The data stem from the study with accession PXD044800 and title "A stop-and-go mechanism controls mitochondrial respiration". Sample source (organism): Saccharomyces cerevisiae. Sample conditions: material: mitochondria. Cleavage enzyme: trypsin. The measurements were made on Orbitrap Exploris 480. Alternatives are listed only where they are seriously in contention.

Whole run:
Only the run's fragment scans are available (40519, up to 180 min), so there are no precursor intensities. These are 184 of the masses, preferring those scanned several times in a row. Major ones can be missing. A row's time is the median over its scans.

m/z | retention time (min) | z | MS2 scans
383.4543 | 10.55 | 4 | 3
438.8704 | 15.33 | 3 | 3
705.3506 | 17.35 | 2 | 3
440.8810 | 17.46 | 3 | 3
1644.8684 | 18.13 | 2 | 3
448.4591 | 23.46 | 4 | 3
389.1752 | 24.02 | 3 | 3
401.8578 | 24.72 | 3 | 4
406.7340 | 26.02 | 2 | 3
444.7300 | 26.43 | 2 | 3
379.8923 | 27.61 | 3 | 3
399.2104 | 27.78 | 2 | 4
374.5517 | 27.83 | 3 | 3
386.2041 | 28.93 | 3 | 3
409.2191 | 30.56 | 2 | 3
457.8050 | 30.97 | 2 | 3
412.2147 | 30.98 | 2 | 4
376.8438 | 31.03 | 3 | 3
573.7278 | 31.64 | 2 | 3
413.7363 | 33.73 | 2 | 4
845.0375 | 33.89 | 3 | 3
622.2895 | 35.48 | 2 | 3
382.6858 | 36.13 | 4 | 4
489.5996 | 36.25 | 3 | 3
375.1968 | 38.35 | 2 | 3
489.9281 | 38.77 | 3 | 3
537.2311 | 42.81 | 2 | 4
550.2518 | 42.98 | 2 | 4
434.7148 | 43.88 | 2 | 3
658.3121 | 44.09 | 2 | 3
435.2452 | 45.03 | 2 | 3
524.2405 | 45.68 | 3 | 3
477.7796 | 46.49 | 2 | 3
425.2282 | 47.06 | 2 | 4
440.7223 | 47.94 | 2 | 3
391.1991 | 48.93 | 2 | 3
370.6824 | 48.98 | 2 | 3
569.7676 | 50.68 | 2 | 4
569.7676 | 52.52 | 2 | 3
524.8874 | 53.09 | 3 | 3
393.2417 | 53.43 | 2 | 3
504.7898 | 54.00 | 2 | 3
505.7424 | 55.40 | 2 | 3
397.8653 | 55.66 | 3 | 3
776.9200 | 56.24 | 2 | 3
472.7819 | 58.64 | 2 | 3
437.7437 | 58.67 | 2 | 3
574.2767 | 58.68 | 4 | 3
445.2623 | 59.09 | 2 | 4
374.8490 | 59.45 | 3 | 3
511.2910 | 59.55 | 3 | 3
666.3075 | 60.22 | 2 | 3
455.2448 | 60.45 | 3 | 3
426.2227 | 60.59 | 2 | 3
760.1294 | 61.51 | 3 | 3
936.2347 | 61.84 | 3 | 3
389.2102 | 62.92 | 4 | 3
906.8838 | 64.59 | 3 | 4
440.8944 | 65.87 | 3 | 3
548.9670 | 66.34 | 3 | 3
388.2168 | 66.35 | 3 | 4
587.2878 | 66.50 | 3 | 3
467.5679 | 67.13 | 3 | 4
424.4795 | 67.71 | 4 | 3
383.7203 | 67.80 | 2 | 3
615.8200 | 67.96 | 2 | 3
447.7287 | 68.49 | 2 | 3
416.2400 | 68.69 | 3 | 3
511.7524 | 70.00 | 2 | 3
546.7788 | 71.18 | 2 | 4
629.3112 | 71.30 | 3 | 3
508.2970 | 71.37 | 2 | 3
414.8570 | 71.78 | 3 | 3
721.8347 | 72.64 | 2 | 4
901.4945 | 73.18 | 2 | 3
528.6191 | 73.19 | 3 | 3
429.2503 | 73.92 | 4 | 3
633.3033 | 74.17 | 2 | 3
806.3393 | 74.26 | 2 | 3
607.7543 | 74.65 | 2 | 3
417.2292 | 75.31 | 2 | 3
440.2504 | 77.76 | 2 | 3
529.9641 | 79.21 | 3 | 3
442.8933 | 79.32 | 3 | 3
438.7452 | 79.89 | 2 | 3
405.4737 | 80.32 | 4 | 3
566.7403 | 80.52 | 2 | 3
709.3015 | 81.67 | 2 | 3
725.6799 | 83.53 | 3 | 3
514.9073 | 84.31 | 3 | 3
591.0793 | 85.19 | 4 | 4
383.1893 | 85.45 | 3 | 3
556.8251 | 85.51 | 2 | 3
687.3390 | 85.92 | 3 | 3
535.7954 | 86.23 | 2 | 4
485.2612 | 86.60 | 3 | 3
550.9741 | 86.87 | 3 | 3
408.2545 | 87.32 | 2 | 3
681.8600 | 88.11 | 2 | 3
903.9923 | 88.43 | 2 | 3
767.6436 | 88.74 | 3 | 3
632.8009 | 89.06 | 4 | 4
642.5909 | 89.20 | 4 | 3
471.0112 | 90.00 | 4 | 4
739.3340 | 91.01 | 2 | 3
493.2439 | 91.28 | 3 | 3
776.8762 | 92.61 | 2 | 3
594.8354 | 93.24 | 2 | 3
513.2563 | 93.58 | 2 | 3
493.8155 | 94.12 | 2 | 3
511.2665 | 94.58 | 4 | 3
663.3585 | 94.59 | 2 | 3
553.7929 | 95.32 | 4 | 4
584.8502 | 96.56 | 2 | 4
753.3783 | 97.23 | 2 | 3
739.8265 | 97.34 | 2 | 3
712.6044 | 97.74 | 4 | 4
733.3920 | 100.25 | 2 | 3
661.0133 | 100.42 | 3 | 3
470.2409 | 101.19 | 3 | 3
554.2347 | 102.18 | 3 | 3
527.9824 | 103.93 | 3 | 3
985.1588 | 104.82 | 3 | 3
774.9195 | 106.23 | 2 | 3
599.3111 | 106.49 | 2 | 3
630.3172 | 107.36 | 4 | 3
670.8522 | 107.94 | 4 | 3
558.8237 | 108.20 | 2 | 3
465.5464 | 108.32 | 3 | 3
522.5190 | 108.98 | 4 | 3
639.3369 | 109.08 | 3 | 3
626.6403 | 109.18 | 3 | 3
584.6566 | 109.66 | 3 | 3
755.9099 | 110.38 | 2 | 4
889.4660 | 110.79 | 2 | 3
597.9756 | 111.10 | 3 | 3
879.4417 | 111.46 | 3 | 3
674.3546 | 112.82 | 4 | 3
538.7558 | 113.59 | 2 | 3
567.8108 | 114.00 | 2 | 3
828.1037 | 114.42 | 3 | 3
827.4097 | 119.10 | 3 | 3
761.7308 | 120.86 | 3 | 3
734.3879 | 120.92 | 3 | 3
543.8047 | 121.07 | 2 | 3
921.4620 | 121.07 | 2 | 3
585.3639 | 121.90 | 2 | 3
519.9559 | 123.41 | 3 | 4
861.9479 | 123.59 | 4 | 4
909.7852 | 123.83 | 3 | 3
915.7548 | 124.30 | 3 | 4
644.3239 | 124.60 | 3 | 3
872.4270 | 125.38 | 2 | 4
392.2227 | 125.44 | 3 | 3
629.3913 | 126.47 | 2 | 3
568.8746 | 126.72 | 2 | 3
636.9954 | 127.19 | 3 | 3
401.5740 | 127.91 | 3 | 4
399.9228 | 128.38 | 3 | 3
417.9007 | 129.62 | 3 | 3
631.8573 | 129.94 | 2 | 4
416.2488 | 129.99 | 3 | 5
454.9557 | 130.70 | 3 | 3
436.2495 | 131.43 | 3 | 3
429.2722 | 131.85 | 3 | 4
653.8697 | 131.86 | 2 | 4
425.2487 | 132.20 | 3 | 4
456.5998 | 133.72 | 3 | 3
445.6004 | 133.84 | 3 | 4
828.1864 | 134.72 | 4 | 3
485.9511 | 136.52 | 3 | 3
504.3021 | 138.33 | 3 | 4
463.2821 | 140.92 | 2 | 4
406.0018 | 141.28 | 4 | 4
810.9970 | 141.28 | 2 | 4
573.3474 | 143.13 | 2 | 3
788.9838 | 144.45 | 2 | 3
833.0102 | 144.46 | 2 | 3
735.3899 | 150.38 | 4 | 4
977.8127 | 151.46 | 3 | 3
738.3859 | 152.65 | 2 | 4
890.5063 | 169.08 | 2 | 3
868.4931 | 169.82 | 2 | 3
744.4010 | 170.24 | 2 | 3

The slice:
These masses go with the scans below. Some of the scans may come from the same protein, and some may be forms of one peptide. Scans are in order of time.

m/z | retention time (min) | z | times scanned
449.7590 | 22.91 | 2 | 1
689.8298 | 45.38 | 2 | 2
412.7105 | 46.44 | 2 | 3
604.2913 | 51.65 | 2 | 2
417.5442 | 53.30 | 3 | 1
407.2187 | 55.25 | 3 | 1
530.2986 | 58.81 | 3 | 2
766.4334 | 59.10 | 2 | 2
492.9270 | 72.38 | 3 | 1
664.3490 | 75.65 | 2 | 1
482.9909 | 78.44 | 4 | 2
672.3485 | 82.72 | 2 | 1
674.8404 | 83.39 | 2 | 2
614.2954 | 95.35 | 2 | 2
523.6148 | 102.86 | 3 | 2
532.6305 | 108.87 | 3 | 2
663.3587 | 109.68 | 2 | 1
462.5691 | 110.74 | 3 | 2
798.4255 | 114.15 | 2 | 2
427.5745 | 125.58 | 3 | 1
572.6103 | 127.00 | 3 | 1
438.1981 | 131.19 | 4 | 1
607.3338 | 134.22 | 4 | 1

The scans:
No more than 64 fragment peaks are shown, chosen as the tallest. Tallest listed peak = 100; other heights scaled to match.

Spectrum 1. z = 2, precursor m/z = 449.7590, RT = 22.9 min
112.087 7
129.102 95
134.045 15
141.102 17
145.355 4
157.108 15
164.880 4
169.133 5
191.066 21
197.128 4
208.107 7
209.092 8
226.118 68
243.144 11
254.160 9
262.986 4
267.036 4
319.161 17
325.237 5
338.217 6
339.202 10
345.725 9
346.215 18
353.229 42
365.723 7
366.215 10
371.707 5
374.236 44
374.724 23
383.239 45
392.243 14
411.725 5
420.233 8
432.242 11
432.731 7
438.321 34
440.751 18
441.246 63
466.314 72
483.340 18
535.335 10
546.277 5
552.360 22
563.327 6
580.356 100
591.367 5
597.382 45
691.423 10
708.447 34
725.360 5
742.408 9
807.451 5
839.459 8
Likeliest peptide: RPVLNKGD
How sure: near certain
Close rivals: nothing close
From: Cytochrome c oxidase subunit 5A, mitochondrial (COX5A, P00424)
Marked peaks: b5 = 580.356, b4 = 466.314, precursor-NH3++ = 441.246, b7++ = 383.239, b7-H2O++ = 374.236, b3 = 353.229, b6 = 708.447, a4 = 438.321, b7-NH3++ = 374.724, a5 = 552.360, y2 = 191.066, precursor-H2O++ = 440.751, b6-NH3++ = 346.215, y3 = 319.161, y1 = 134.045, int NK = 243.144, b6-NH3 = 691.423, b2 = 254.160, y7 = 742.408, b6-H2O++ = 345.725, imm. R-NH3 = 112.087, b5-NH3 = 563.327, a3 = 325.237, y7++ = 371.707, int PV-CO = 169.133, int PV = 197.128

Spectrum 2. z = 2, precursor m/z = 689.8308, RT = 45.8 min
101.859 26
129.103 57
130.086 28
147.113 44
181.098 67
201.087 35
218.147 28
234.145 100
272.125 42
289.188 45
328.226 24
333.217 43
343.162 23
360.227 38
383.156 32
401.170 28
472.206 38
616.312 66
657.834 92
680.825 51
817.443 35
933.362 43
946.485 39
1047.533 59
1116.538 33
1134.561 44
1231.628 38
Likeliest peptide: M[+15.9949]PSTEQQDIVSK
How sure: near certain
Close rivals: nothing close
From: Cytochrome c oxidase subunit 5A, mitochondrial (COX5A, P00424)
Marked peaks: y2 = 234.145, precursor-CH4SO++ = 657.834, b2-CH4SO = 181.098, y11++ = 616.312, y9 = 1047.533, y1-H2O = 129.103, precursor-H2O++ = 680.825, y1 = 147.113, y10 = 1134.561, y3 = 333.217, b8 = 933.362, y8 = 946.485, y11 = 1231.628, y7 = 817.443, y1-NH3 = 130.086

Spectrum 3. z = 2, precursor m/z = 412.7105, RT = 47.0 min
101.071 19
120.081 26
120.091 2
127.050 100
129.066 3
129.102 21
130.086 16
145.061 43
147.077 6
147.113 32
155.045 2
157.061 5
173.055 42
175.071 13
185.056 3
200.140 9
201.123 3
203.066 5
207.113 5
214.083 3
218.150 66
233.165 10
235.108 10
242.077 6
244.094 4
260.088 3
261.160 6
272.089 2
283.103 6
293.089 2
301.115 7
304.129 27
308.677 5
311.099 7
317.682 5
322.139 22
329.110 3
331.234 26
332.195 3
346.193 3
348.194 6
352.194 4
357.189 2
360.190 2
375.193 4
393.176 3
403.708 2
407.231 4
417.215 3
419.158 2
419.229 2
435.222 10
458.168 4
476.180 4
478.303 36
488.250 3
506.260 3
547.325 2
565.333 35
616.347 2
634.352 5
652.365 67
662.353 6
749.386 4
Likeliest peptide: GDSSFIAK
How sure: near certain
Close rivals: nothing close
From: Cytochrome c oxidase subunit 5A, mitochondrial (COX5A, P00424)
Marked peaks: y6 = 652.365, y2 = 218.150, a2 = 145.061, b2 = 173.055, y4 = 478.303, y5 = 565.333, y1 = 147.113, int SSF-H2O = 304.129, imm. F = 120.081, y3 = 331.234, int SSF = 322.139, y1-H2O = 129.102, y1-NH3 = 130.086, int SS = 175.071, int SF = 235.108, int FI-CO = 233.165, int SSFI = 435.222, y2-H2O = 200.140, int SFI = 348.194, b3-H2O = 242.077, int FI = 261.160, int SS-CO = 147.077, int SF-CO = 207.113, y6-H2O = 634.352, int SS-H2O = 157.061, int DS = 203.066, y6-H2O++ = 317.682, b5-H2O = 476.180, y7-H2O++ = 375.193, y7-H2O = 749.386, b4-H2O = 329.110, b3 = 260.088, int DS-H2O = 185.056, y2-NH3 = 201.123, int FIA = 332.195, precursor-H2O++ = 403.708, int SFIA = 419.229, y5-H2O = 547.325, b2-H2O = 155.045

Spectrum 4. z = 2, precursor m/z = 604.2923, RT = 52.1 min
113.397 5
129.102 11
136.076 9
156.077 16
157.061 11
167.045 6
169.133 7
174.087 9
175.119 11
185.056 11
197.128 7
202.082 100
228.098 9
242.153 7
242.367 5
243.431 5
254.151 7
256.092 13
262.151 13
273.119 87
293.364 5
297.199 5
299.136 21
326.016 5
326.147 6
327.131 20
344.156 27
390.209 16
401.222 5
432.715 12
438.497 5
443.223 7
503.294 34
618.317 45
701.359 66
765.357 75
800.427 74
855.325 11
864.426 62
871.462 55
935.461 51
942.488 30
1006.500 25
Likeliest peptide: SNAAVM[+15.9949]DLQSR
How sure: near certain
Close rivals: nothing close
From: Cytochrome c oxidase subunit 5A, mitochondrial (COX5A, P00424)
Marked peaks: b2 = 202.082, b3 = 273.119, y6 = 765.357, y7-CH4SO = 800.427, y6-CH4SO = 701.359, y7 = 864.426, y8-CH4SO = 871.462, y8 = 935.461, y5 = 618.317, y4 = 503.294, b4 = 344.156, y9 = 1006.500, b4-NH3 = 327.131, y3 = 390.209, b3-NH3 = 256.092, y2 = 262.151, y7++ = 432.715, y1 = 175.119, b2-NH3 = 185.056, a2 = 174.087, b5 = 443.223, b4-H2O = 326.147

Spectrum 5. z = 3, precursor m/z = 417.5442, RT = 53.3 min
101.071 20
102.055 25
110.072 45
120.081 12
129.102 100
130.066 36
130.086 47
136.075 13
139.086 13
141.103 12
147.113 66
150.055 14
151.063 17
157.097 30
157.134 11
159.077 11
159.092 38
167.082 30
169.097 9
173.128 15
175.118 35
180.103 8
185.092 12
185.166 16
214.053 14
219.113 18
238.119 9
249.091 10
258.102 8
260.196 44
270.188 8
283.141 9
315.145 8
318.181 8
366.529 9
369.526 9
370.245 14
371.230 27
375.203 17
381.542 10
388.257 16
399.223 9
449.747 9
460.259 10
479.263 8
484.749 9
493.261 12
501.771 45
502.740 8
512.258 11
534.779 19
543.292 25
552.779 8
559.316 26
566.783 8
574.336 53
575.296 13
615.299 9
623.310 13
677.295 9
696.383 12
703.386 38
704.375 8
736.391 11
Likeliest peptide: TM[+15.9949]NK[+57.0215]EWQLK
How sure: likely
Close rivals: nothing close
From: Cytochrome c oxidase subunit 5A, mitochondrial (COX5A, P00424), if the peptide is right
Marked peaks: y1-H2O = 129.102, y1 = 147.113, y4 = 574.336, y1-NH3 = 130.086, y7++ = 501.771, y2 = 260.196, imm. W = 159.092, y5 = 703.386, y3-NH3 = 371.230, y8-CH4SO++ = 543.292, imm. E = 102.055, imm. Q = 101.071, y3 = 388.257, y3-H2O = 370.245, y8++ = 575.296, b2-CH4SO = 185.092, y7-NH3++ = 493.261, b2 = 249.091, b5 = 677.295, y8-NH3++ = 566.783

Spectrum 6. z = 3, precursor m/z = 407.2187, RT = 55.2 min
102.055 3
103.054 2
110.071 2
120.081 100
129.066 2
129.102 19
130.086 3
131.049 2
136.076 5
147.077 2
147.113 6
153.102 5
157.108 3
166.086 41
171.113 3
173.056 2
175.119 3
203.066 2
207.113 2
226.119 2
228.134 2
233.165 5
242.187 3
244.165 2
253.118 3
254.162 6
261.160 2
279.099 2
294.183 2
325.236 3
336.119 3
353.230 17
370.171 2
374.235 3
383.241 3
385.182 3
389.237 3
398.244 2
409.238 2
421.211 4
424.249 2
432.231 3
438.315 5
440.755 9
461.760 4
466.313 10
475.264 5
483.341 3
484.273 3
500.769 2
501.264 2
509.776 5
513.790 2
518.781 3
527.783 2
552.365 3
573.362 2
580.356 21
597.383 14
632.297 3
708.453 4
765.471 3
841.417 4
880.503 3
Against scan 1, this peptide measures about 321.13 Da heavier. Recurring here: scan 1's b2, b3, b4, b5, b6 and b7++.
Likeliest peptide: RPVLNKGDSSF
How sure: near certain
Close rivals: nothing close
From: Cytochrome c oxidase subunit 5A, mitochondrial (COX5A, P00424)
Marked peaks: imm. F = 120.081, y1 = 166.086, b5 = 580.356, b3 = 353.230, b4 = 466.313, b8++ = 440.755, b2 = 254.162, b9-H2O++ = 475.264, b6 = 708.453, b7 = 765.471, b10-H2O++ = 518.781, y2 = 253.118, b9++ = 484.273, a3 = 325.236, b8 = 880.503, a5 = 552.365, b7++ = 383.241, b7-H2O++ = 374.235, b10++ = 527.783, int DS = 203.066, int GD = 173.056, int LN = 228.134

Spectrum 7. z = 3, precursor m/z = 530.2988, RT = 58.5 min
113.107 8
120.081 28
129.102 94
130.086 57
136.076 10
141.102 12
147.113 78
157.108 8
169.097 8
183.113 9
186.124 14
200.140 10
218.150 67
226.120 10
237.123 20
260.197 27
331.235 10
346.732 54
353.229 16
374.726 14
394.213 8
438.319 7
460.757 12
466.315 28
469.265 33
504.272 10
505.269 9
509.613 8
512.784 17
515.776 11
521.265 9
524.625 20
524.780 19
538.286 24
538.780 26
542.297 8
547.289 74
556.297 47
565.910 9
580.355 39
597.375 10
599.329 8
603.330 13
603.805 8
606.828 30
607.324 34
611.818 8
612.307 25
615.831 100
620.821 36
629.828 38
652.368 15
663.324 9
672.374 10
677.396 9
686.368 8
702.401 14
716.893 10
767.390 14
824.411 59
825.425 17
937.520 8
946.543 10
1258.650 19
Compared with scan 6, this peptide measures about 369.24 Da heavier. Shared peaks include scan 6's b3, b4 and b5.
Likeliest peptide: RPVLNK[+57.0215]GDSSFIAK
How sure: likely
Close rivals: nothing close
From: Cytochrome c oxidase subunit 5A, mitochondrial (COX5A, P00424), if the peptide is right
Marked peaks: y1-H2O = 129.102, y1 = 147.113, b10-H2O++ = 547.289, y2 = 218.150, y8 = 824.411, y1-NH3 = 130.086, b10++ = 556.297, b5 = 580.355, b11++ = 629.828, b11-H2O++ = 620.821, b8++ = 469.265, b4 = 466.315, imm. F = 120.081, precursor-NH3+++ = 524.625, b11 = 1258.650, b9++ = 512.784, b3 = 353.229, y6 = 652.368, y7 = 767.390, b6-NH3++ = 374.726, b8-NH3++ = 460.757, y2-H2O = 200.140, y13++ = 716.893, y3 = 331.235, b9-NH3++ = 504.272, y9++ = 505.269, b12++ = 686.368, b8 = 937.520, a4 = 438.319

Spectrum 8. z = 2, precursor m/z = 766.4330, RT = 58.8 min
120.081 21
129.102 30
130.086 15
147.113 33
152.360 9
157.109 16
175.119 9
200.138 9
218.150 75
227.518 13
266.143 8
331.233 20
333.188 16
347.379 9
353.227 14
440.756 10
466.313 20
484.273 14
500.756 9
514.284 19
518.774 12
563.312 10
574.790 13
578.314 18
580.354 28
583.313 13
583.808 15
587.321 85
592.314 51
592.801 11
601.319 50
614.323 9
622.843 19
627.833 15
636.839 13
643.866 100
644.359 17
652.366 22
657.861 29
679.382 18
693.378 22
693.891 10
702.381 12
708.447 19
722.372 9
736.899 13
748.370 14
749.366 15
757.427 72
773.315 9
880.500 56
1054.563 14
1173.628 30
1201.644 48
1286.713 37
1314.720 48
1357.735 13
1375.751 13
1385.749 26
Compared with scan 6, this peptide measures about 312.22 Da heavier. The peaks in common include scan 6's b3, b4, b5, b6, b8, b8++ and b9++.
Likeliest peptide: RPVLNKGDSSFIAK
How sure: near certain
Close rivals: nothing close
From: Cytochrome c oxidase subunit 5A, mitochondrial (COX5A, P00424)
Marked peaks: y2 = 218.150, precursor-H2O++ = 757.427, b8 = 880.500, b11-H2O++ = 592.314, b11++ = 601.319, b12 = 1314.720, a12 = 1286.713, y1 = 147.113, y1-H2O = 129.102, b12++ = 657.861, b5 = 580.354, b13 = 1385.749, b13++ = 693.378, y6 = 652.366, imm. F = 120.081, b4 = 466.313, y3 = 331.233, b6 = 708.447, y13-H2O++ = 679.382, y1-NH3 = 130.086, b3 = 353.227, b9++ = 484.273, b10 = 1054.563, y13-H2O = 1357.735, y13 = 1375.751, b10-H2O++ = 518.774, b11-NH3++ = 592.801, b8++ = 440.756, y2-H2O = 200.138

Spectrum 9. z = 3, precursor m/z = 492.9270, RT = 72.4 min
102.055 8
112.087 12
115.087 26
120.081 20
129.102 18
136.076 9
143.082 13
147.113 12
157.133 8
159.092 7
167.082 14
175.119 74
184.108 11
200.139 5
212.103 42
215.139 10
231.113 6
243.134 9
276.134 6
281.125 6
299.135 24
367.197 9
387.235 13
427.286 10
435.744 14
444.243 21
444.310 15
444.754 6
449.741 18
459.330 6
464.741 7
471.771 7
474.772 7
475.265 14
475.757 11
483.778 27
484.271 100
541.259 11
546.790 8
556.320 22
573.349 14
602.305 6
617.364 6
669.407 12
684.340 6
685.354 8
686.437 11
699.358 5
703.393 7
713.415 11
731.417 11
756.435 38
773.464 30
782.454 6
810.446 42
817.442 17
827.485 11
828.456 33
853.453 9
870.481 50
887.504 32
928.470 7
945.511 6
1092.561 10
Likeliest peptide: AAIEFQNEDLAKK
How sure: very likely
Close rivals: nothing close
From: Mitochondrial 15S rRNA processing factor CCM1 (CCM1, P48237)
Marked peaks: a2 = 115.087, imm. F = 120.081, y1-H2O = 129.102, y7 = 817.442, b2 = 143.082, y1 = 147.113, y9 = 1092.561, b4-H2O = 367.197, y9++ = 546.790, imm. E = 102.055, y8-NH3 = 928.470, y6 = 703.393, y8-NH3++ = 464.741, y10-H2O++ = 602.305, y8 = 945.511, y4 = 459.330

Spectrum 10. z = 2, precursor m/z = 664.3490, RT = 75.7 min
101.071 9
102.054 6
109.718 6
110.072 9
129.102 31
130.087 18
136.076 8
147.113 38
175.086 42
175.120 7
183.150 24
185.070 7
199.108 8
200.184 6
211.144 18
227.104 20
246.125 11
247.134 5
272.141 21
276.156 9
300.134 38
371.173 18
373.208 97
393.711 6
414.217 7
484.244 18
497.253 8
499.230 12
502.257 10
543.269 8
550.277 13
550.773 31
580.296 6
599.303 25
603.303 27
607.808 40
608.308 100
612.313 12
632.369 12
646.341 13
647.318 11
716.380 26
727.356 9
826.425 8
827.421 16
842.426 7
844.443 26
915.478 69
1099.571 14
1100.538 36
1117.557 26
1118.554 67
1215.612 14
Likeliest peptide: LPW[+15.9949]AQLTEPEK
How sure: very likely
Close rivals: nothing close
From: Cytochrome c oxidase subunit 5A, mitochondrial (COX5A, P00424)
Marked peaks: y3 = 373.208, y8 = 915.478, y10++ = 607.808, y1 = 147.113, int PW[+15.9949] = 300.134, y9-NH3 = 1100.538, y1-H2O = 129.102, y9-NH3++ = 550.773, y5 = 603.303, y9 = 1117.557, y6 = 716.380, y7 = 844.443, a2 = 183.150, int PW[+15.9949]-CO = 272.141, int EP = 227.104, b2 = 211.144, int PW[+15.9949]A = 371.173, y1-NH3 = 130.087, y4-H2O = 484.244, y7-NH3 = 827.421, y9-H2O++ = 550.277, b5 = 612.313, int PW[+15.9949]AQ = 499.230, y4 = 502.257, imm. Q = 101.071, y2 = 276.156, int EP-CO = 199.108, y7-H2O = 826.425, y7-NH3++ = 414.217, imm. E = 102.054

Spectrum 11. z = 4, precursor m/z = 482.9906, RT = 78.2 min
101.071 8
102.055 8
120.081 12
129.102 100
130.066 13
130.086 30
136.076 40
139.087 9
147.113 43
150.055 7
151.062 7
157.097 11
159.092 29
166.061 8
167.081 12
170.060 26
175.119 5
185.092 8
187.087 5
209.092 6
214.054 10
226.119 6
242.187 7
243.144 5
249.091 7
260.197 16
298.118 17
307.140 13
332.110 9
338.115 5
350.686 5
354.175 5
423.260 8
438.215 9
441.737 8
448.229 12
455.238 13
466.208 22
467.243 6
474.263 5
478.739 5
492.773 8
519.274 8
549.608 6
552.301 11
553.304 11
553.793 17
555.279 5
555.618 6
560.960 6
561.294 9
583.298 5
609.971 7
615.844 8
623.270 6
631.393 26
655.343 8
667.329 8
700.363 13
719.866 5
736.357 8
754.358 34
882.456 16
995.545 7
Likeliest peptide: TM[+15.9949]NKEWQLKSDEYLK
How sure: near certain
Close rivals: nothing close
From: Cytochrome c oxidase subunit 5A, mitochondrial (COX5A, P00424)
Marked peaks: y1-H2O = 129.102, y1 = 147.113, imm. Y = 136.076, y6 = 754.358, y1-NH3 = 130.086, imm. W = 159.092, y9-NH3++ = 553.793, y7 = 882.456, y2 = 260.197, y9-H2O++ = 553.304, y4 = 552.301, y13+++ iso1 = 561.294, int SDE = 332.110, y5 = 667.329, imm. E = 102.055, b2-CH4SO = 185.092, y10++ = 655.343, imm. Q = 101.071, y7++ = 441.737, y6-H2O = 736.357, y3 = 423.260, y14+++ = 609.971, y8 = 995.545, y2-H2O = 242.187, b2 = 249.091, y13+++ = 560.960, y11++ = 719.866, precursor-NH3++++ = 478.739

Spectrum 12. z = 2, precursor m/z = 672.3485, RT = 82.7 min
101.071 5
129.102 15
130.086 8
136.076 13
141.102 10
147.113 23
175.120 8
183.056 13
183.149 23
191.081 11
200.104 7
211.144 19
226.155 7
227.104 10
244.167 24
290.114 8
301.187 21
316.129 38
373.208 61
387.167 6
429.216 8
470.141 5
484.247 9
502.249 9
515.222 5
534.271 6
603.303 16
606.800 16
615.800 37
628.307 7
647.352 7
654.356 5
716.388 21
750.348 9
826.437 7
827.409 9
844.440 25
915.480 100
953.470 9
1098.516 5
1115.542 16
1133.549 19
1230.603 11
Relative to scan 10, this peptide measures about 16.00 Da heavier. The peaks in common include that scan's b2, y1, y3, y4, y5, y6, y7 and y8. Moved by the same mass, divided by the ion's charge: scan 10's b5 to 628.307, y9 to 1133.549, y10++ to 615.800.
Likeliest peptide: LPW[+31.9898]AQLTEPEK
How sure: very likely
Close rivals: nothing close
From: Cytochrome c oxidase subunit 5A, mitochondrial (COX5A, P00424)
Marked peaks: y8 = 915.480, y3 = 373.208, int PW[+31.9898] = 316.129, y10++ = 615.800, y7 = 844.440, a2 = 183.149, y1 = 147.113, y6 = 716.388, y9 = 1133.549, b2 = 211.144, y9-H2O = 1115.542, y5 = 603.303, y10-H2O++ = 606.800, y1-H2O = 129.102, y10 = 1230.603, int EP = 227.104, b8-H2O = 953.470, y4-H2O = 484.247, y4 = 502.249, y7-NH3 = 827.409, int W[+31.9898]A = 290.114, b3 = 429.216, y1-NH3 = 130.086, b5 = 628.307, y7-H2O = 826.437, int AQ = 200.104, int PW[+31.9898]A = 387.167, imm. Q = 101.071, int PW[+31.9898]AQ = 515.222

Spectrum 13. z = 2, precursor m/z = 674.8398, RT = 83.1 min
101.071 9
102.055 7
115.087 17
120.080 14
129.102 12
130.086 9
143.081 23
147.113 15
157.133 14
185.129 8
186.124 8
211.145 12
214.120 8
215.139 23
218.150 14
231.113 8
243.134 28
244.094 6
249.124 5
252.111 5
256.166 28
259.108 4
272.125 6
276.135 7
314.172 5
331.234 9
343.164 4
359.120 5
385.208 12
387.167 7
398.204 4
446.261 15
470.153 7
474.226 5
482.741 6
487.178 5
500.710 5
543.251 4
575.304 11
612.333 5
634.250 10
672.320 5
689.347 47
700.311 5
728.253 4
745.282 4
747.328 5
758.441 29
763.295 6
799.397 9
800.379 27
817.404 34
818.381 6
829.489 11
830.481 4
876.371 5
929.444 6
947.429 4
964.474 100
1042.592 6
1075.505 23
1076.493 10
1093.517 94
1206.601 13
Relative to scan 9, this peptide measures about 128.09 Da lighter. Recurring here: that scan's b2 and y1. Shifted by that mass: scan 9's y4 to 331.234 (y3 here), y6 to 575.304 (y5 here), y7 to 689.347 (y6 here), y8 to 817.404 (y7 here), y9 to 964.474 (y8 here).
Likeliest peptide: AAIEFQNEDLAK
How sure: near certain
Close rivals: nothing close
From: Mitochondrial 15S rRNA processing factor CCM1 (CCM1, P48237)
Marked peaks: y8 = 964.474, y9 = 1093.517, y6 = 689.347, y7 = 817.404, b3 = 256.166, int IE = 243.134, y7-NH3 = 800.379, int IE-CO = 215.139, b2 = 143.081, y9-H2O = 1075.505, a2 = 115.087, y1 = 147.113, y4 = 446.261, y2 = 218.150, imm. F = 120.080, int AI-CO = 157.133, y10 = 1206.601, b4 = 385.208, y1-H2O = 129.102, y5 = 575.304, y9-NH3 = 1076.493, imm. Q = 101.071, y1-NH3 = 130.086, y3 = 331.234, y7-H2O = 799.397, int AI = 185.129, int FQ = 276.135, imm. E = 102.055, y8++ = 482.741, int NE = 244.094, int AIE = 314.172, int QNED = 487.178, y6-NH3 = 672.320, int NED = 359.120, y8-NH3++ = 474.226

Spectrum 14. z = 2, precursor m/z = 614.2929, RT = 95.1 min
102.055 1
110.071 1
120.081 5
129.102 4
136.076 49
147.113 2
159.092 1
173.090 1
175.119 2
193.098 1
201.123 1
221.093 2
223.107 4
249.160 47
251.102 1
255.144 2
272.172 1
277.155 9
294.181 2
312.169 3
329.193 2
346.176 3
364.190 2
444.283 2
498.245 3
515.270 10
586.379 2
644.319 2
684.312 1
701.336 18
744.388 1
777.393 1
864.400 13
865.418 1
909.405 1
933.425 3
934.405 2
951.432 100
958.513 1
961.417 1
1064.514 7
Likeliest peptide: YISYGEWGPR
How sure: near certain
Close rivals: nothing close
From: Cytochrome c oxidase subunit 5A, mitochondrial (COX5A, P00424) (or a close relative)
Marked peaks: y8 = 951.432, imm. Y = 136.076, a2 = 249.160, y6 = 701.336, y7 = 864.400, y4 = 515.270, b2 = 277.155, y9 = 1064.514, int SY-CO = 223.107, y8-H2O = 933.425, y3-NH3 = 312.169, b3-H2O = 346.176, y4-NH3 = 498.245, y3 = 329.193, y1 = 175.119, y5 = 644.319, y2-NH3 = 255.144, y8-NH3 = 934.405, b3 = 364.190, int YG = 221.093, imm. W = 159.092, int IS = 201.123, imm. E = 102.055, y2 = 272.172, int SY = 251.102, y6-NH3 = 684.312, int YG-CO = 193.098

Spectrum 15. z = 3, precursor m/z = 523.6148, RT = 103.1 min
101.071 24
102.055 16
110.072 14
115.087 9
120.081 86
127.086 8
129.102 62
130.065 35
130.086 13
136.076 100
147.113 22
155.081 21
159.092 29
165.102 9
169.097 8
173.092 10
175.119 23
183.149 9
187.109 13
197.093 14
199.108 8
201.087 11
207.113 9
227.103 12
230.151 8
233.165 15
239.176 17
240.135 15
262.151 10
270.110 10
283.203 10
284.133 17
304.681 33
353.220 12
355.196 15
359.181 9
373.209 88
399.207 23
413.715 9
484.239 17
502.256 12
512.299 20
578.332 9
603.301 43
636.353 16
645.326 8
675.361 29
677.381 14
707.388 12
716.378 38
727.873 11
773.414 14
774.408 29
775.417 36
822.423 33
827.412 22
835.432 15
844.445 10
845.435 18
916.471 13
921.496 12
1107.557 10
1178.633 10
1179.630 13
Relative to scan 12, the neutral mass is about 225.14 Da heavier. The peaks in common include scan 12's y1, y3, y4, y5, y6 and y7.
Likeliest peptide: Q[+0.9840]KLPWAQLTEPEK
How sure: likely
Close rivals: QKLPWAQ[+0.9840]LTEPEK, long shot
From: Cytochrome c oxidase subunit 5A, mitochondrial (COX5A, P00424)
Marked peaks under the best match: y3 = 373.209, y1-H2O = 129.102, y5 = 603.301, y6 = 716.378, imm. W = 159.092, imm. Q = 101.071, y1 = 147.113, y7-NH3 = 827.412, y4-H2O = 484.239, b5-H2O = 636.353, a1 = 102.055, y3-H2O = 355.196, b2-H2O = 240.135, y3++ = 187.109, b10-H2O iso1 = 1179.630, y1-NH3 = 130.086, b6-H2O = 707.388, y4 = 502.256, b3-H2O = 353.220, b10-H2O = 1178.633, y7 = 844.445, a2 = 230.151

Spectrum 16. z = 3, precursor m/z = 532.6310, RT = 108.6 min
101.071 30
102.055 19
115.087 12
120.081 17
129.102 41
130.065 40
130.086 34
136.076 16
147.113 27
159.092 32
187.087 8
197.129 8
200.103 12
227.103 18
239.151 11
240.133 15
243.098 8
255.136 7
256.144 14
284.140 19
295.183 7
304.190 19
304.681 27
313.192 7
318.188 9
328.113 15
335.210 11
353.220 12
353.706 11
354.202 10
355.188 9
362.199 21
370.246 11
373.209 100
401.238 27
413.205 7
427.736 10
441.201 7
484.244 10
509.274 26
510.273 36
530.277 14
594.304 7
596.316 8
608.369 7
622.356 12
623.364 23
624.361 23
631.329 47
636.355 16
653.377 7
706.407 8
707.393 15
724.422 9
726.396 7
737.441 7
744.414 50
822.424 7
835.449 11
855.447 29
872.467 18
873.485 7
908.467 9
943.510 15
Likeliest peptide: QKLPWAQLTE[+14.0157]PE[+14.0157]K
How sure: toss-up
Close rivals: nothing close
From: Cytochrome c oxidase subunit 5A, mitochondrial (COX5A, P00424), if the peptide is right
Marked peaks: y6 = 744.414, y5 = 631.329, y1-H2O = 129.102, y1-NH3 = 130.086, imm. W = 159.092, a1 = 101.071, y7-NH3 = 855.447, y1 = 147.113, int PW = 284.140, y7 = 872.467, b2-H2O++ = 120.081, b5-NH3 = 636.355, b2-NH3 = 240.133, b6-NH3 = 707.393, y8 = 943.510, y4 = 530.277, int PW-CO = 256.144, int AQ = 200.103, b3-NH3 = 353.220, b2-H2O = 239.151, b7-NH3 = 835.449, b3 = 370.246, b6-H2O++ = 353.706, y7-H2O++ = 427.736, b6-NH3++ = 354.202, b5-H2O++ = 318.188, b6 = 724.422, int PWAQL = 596.316, b6-H2O = 706.407, y6-H2O = 726.396, b5 = 653.377

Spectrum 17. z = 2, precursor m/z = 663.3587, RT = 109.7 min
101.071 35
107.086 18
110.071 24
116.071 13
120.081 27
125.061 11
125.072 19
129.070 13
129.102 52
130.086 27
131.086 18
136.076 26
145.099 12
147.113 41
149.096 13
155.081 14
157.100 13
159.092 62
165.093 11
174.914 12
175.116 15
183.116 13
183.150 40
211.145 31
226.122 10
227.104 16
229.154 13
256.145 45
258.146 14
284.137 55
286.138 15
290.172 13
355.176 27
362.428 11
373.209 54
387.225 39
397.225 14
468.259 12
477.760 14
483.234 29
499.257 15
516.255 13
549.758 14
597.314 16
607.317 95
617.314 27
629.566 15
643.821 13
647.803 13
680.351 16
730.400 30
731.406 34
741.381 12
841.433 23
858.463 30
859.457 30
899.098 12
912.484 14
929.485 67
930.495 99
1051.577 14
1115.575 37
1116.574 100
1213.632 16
Against scan 10, the neutral mass is about 1.98 Da lighter. Shared peaks include that scan's b2, y1 and y3. Shifted by that mass: scan 10's y9 to 1115.575.
Likeliest peptide: LPWAQLTE[+14.0157]PEK
How sure: toss-up
Close rivals: LPWAQLTEPE[+14.0157]K, long shot
From: Cytochrome c oxidase subunit 5A, mitochondrial (COX5A, P00424)
Marked peaks under the best match: y8 = 929.485, imm. W = 159.092, y3 = 373.209, y1-H2O = 129.102, y1 = 147.113, a2 = 183.150, y9 = 1115.575, imm. Q = 101.071, b2 = 211.145, y6 = 730.400, y7 = 858.463, int PWAQ = 483.234, y5 = 617.314, y1-NH3 = 130.086, int PWA = 355.176, y7-NH3 = 841.433, y2-H2O = 258.146, b3 = 397.225, b4 = 468.259

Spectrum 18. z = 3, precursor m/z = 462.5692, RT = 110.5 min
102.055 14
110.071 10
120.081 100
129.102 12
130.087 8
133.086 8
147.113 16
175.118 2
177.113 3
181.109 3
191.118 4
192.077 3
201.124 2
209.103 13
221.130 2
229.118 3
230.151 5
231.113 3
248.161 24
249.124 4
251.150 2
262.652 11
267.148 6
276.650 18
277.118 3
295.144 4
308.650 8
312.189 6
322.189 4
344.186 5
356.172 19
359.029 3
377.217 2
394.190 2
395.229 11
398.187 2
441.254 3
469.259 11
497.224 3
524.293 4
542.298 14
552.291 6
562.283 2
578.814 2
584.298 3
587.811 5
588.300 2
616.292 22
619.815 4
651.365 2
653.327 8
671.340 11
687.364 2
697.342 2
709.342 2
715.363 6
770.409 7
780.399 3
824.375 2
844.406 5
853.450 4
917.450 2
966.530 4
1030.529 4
Likeliest peptide: FAHLM[+15.9949]VEFFTK
How sure: near certain
Close rivals: nothing close
From: Mitochondrial 15S rRNA processing factor CCM1 (CCM1, P48237)
Marked peaks: imm. F = 120.081, y2 = 248.161, b5 = 616.292, b3 = 356.172, y1 = 147.113, y4 = 542.298, imm. E = 102.055, int AH = 209.103, y1-H2O = 129.102, b4 = 469.259, y3 = 395.229, y5 = 671.340, imm. H = 110.071, y5-H2O = 653.327, b5++ = 308.650, y1-NH3 = 130.087, y6 = 770.409, b6 = 715.363, b5-CH4SO = 552.291, int FF-CO = 267.148, b7 = 844.406, y2-H2O = 230.151, int AHL = 322.189, y8 = 1030.529, y4-H2O = 524.293, y8-CH4SO = 966.530, int FT = 249.124, y10++ = 619.815, int FF = 295.144, y7-CH4SO = 853.450, a2 = 191.118, int VE = 229.118, int EF = 277.118, int AH-CO = 181.109, b7-CH4SO = 780.399, y9++ = 584.298, int FT-H2O = 231.113, a5 = 588.300, y3-H2O = 377.217, int HL = 251.150, b6-CH4SO = 651.365, b6-H2O = 697.342, a6 = 687.364, int VE-CO = 201.124, int HLM[+15.9949] = 398.187, int FT-CO = 221.130, y7 = 917.450

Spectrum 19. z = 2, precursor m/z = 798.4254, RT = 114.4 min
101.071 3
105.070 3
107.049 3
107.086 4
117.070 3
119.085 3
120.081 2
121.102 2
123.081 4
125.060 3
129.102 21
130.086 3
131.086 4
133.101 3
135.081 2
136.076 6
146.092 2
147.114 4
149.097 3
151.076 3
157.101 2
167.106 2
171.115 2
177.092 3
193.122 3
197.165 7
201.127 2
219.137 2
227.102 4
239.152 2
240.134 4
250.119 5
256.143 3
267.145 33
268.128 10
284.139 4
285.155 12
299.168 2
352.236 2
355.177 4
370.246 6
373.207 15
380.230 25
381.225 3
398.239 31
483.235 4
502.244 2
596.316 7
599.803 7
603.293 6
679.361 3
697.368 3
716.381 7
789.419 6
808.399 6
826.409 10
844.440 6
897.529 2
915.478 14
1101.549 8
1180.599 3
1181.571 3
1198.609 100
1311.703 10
Relative to scan 12, this peptide measures about 252.15 Da heavier. Shared peaks include scan 12's y1, y3, y4, y5, y6, y7 and y8.
Likeliest peptide: QK[+27.9949]LPWAQLTEPEK
How sure: likely
Close rivals: [+27.9949]-QKLPWAQLTEPEK, long shot
From: Cytochrome c oxidase subunit 5A, mitochondrial (COX5A, P00424)
Marked peaks under the best match: y10 = 1198.609, b2-H2O = 267.145, b3 = 398.239, b3-H2O = 380.230, y1-H2O = 129.102, y3 = 373.207, y8 = 915.478, b2 = 285.155, y11 = 1311.703, b2-NH3 = 268.128, y9 = 1101.549, int PWAQL = 596.316, y6 = 716.381, y10++ = 599.803, y5 = 603.293, a3 = 370.246, y7 = 844.440, precursor-H2O++ = 789.419, int PW = 284.139, y1 = 147.114, int PWAQ = 483.235, int EP = 227.102, int PWA = 355.177, y1-NH3 = 130.086, y10-NH3 = 1181.571, int PW-CO = 256.143, y10-H2O = 1180.599, int PWAQLT = 697.368, a1 = 101.071, y4 = 502.244

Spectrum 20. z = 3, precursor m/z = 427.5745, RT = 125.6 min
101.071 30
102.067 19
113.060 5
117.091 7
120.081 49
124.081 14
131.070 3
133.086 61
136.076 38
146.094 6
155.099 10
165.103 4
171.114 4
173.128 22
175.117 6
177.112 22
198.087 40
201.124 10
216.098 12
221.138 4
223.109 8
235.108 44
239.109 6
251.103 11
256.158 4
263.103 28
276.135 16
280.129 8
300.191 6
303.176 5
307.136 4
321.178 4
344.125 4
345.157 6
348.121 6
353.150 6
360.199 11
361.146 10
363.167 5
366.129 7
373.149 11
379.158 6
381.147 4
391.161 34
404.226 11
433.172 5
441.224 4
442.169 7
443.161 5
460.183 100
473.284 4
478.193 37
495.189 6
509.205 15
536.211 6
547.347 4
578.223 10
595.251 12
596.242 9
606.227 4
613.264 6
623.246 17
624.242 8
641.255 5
Likeliest peptide: YSDAIAIILSSK
How sure: likely
Close rivals: nothing close
From: Mitochondrial 15S rRNA processing factor CCM1 (CCM1, P48237), if the peptide is right
Marked peaks: imm. Y = 136.076, b2 = 251.103, a2 = 223.109, b3 = 366.129, b3-H2O = 348.121, y3 = 321.178, y5 = 547.347

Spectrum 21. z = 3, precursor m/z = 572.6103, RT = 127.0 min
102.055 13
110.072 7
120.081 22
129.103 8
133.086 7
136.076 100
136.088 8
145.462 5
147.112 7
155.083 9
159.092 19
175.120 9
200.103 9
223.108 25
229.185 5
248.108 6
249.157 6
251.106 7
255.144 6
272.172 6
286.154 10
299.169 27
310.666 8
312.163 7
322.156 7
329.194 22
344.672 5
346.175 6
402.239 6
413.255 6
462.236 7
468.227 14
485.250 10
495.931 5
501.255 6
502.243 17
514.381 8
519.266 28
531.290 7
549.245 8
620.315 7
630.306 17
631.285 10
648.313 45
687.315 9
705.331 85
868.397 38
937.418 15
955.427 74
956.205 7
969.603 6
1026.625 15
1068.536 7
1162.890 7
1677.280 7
Compared with scan 14, the neutral mass is about 488.24 Da heavier. Shared peaks include that scan's y1, y2 and y3.
Likeliest peptide: QAVWYISYGEW[+3.9949]GPR
How sure: very likely
Close rivals: nothing close
From: Cytochrome c oxidase subunit 5A, mitochondrial (COX5A, P00424)
Marked peaks: imm. Y = 136.076, y6 = 705.331, y8 = 955.427, b5 = 648.313, y7 = 868.397, y4 = 519.266, b3 = 299.169, y3 = 329.194, imm. W = 159.092, b5-H2O = 630.306, y4-NH3 = 502.243, y8-H2O = 937.418, b4-NH3 = 468.227, imm. E = 102.055, b4 = 485.250, b5-NH3 = 631.285, int VW = 286.154, y6-H2O = 687.315, b2 = 200.103, int GP = 155.083, y1 = 175.120, a5 = 620.315, y3-NH3 = 312.163, y4-H2O = 501.255, y2 = 272.172, y2-NH3 = 255.144

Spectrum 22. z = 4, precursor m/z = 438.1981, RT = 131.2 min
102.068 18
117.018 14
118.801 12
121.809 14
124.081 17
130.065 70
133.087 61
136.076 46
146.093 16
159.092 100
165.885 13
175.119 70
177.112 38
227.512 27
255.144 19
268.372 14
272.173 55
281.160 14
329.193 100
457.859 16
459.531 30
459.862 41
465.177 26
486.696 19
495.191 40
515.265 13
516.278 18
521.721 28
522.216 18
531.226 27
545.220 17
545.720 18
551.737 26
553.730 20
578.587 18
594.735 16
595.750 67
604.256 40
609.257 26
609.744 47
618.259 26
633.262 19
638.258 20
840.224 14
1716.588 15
Against scan 21, this peptide measures about 33.95 Da heavier. Shared peaks include scan 21's y1, y2 and y3.
Likeliest peptide: QAVWYISYGEWGPR + a calcium ion in place of two protons (+37.947 Da) (site open)
How sure: very likely
Close rivals: nothing close
From: Cytochrome c oxidase subunit 5A, mitochondrial (COX5A, P00424)
Marked peaks: imm. W = 159.092, y3 = 329.193, y1 = 175.119, y2 = 272.173, imm. Y = 136.076, y8++ = 495.191, y9++ = 551.737, y10++ = 633.262, y2-NH3 = 255.144, b3-H2O = 281.160, y4 = 515.265

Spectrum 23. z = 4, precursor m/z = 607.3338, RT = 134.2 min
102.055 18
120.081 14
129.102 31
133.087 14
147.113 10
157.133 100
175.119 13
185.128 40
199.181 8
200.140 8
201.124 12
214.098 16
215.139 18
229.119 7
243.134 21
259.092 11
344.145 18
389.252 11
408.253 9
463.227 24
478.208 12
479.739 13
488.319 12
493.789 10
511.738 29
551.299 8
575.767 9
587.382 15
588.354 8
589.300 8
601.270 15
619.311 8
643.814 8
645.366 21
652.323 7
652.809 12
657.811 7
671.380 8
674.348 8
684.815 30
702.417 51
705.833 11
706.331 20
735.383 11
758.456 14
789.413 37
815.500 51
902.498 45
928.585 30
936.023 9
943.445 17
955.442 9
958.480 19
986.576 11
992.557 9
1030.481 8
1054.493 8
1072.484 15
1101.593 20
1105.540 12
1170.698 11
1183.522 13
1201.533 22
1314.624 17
Likeliest peptide: ALEEIEDRNSVEILLDVVNKK
How sure: near certain
Close rivals: nothing close
From: Mitochondrial 15S rRNA processing factor CCM1 (CCM1, P48237)
Marked peaks: a2 = 157.133, y6 = 702.417, y7 = 815.500, b2 = 185.128, y1-H2O = 129.102, y8 = 928.585, b12-NH3++ = 684.815, imm. E = 102.055, y5 = 587.382, y4 = 488.319, y10 = 1170.698, y3 = 389.252, y1 = 147.113, y17++ = 992.557, y16++ = 936.023, y7++ = 408.253

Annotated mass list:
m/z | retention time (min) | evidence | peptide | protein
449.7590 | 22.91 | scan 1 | RPVLNKGD | COX5A
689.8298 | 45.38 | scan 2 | M[+15.9949]PSTEQQDIVSK | COX5A
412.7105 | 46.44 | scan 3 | GDSSFIAK | COX5A
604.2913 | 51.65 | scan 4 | SNAAVM[+15.9949]DLQSR | COX5A
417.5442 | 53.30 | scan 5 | TM[+15.9949]NK[+57.0215]EWQLK (uncertain) | COX5A, if the peptide is right
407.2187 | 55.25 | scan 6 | RPVLNKGDSSF | COX5A
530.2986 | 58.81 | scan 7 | RPVLNK[+57.0215]GDSSFIAK (uncertain) | COX5A, if the peptide is right
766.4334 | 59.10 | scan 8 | RPVLNKGDSSFIAK | COX5A
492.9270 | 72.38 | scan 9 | AAIEFQNEDLAKK | CCM1
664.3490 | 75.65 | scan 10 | LPW[+15.9949]AQLTEPEK | COX5A
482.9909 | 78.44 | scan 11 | TM[+15.9949]NKEWQLKSDEYLK | COX5A
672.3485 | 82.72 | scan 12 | LPW[+31.9898]AQLTEPEK | COX5A
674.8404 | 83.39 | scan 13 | AAIEFQNEDLAK | CCM1
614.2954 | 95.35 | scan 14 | YISYGEWGPR | COX5A (or a close relative)
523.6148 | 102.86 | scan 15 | Q[+0.9840]KLPWAQLTEPEK (site uncertain) | COX5A
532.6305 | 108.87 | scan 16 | QKLPWAQLTE[+14.0157]PE[+14.0157]K (only a guess) | COX5A, if the peptide is right
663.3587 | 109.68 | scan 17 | LPWAQLTE[+14.0157]PEK (site uncertain) | COX5A
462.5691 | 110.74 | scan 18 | FAHLM[+15.9949]VEFFTK | CCM1
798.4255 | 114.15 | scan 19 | QK[+27.9949]LPWAQLTEPEK (site uncertain) | COX5A
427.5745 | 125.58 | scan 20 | YSDAIAIILSSK (uncertain) | CCM1, if the peptide is right
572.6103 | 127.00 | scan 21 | QAVWYISYGEW[+3.9949]GPR | COX5A
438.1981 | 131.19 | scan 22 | QAVWYISYGEWGPR + a calcium ion in place of two protons (+37.947 Da) (site open) | COX5A
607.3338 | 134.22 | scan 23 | ALEEIEDRNSVEILLDVVNKK | CCM1

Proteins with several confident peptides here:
- Scans 1, 2, 3, 4, 6, 8, 10, 11, 12, 14, 15, 17, 19, 21 and 22: 11 peptides of Cytochrome c oxidase subunit 5A, mitochondrial (COX5A, P00424). These scans cover residues 27-37, 41-52, 57-97 and 123-137 of its 153 residues. 1 of the peptides could also come from a close relative. Scans 5, 7 and 16 may belong here too.
- Scans 9, 13, 18 and 23: 4 peptides of Mitochondrial 15S rRNA processing factor CCM1 (CCM1, P48237). These scans cover residues 747-759, 788-798 and 829-849 of its 864 residues. Scan 20 may belong here too.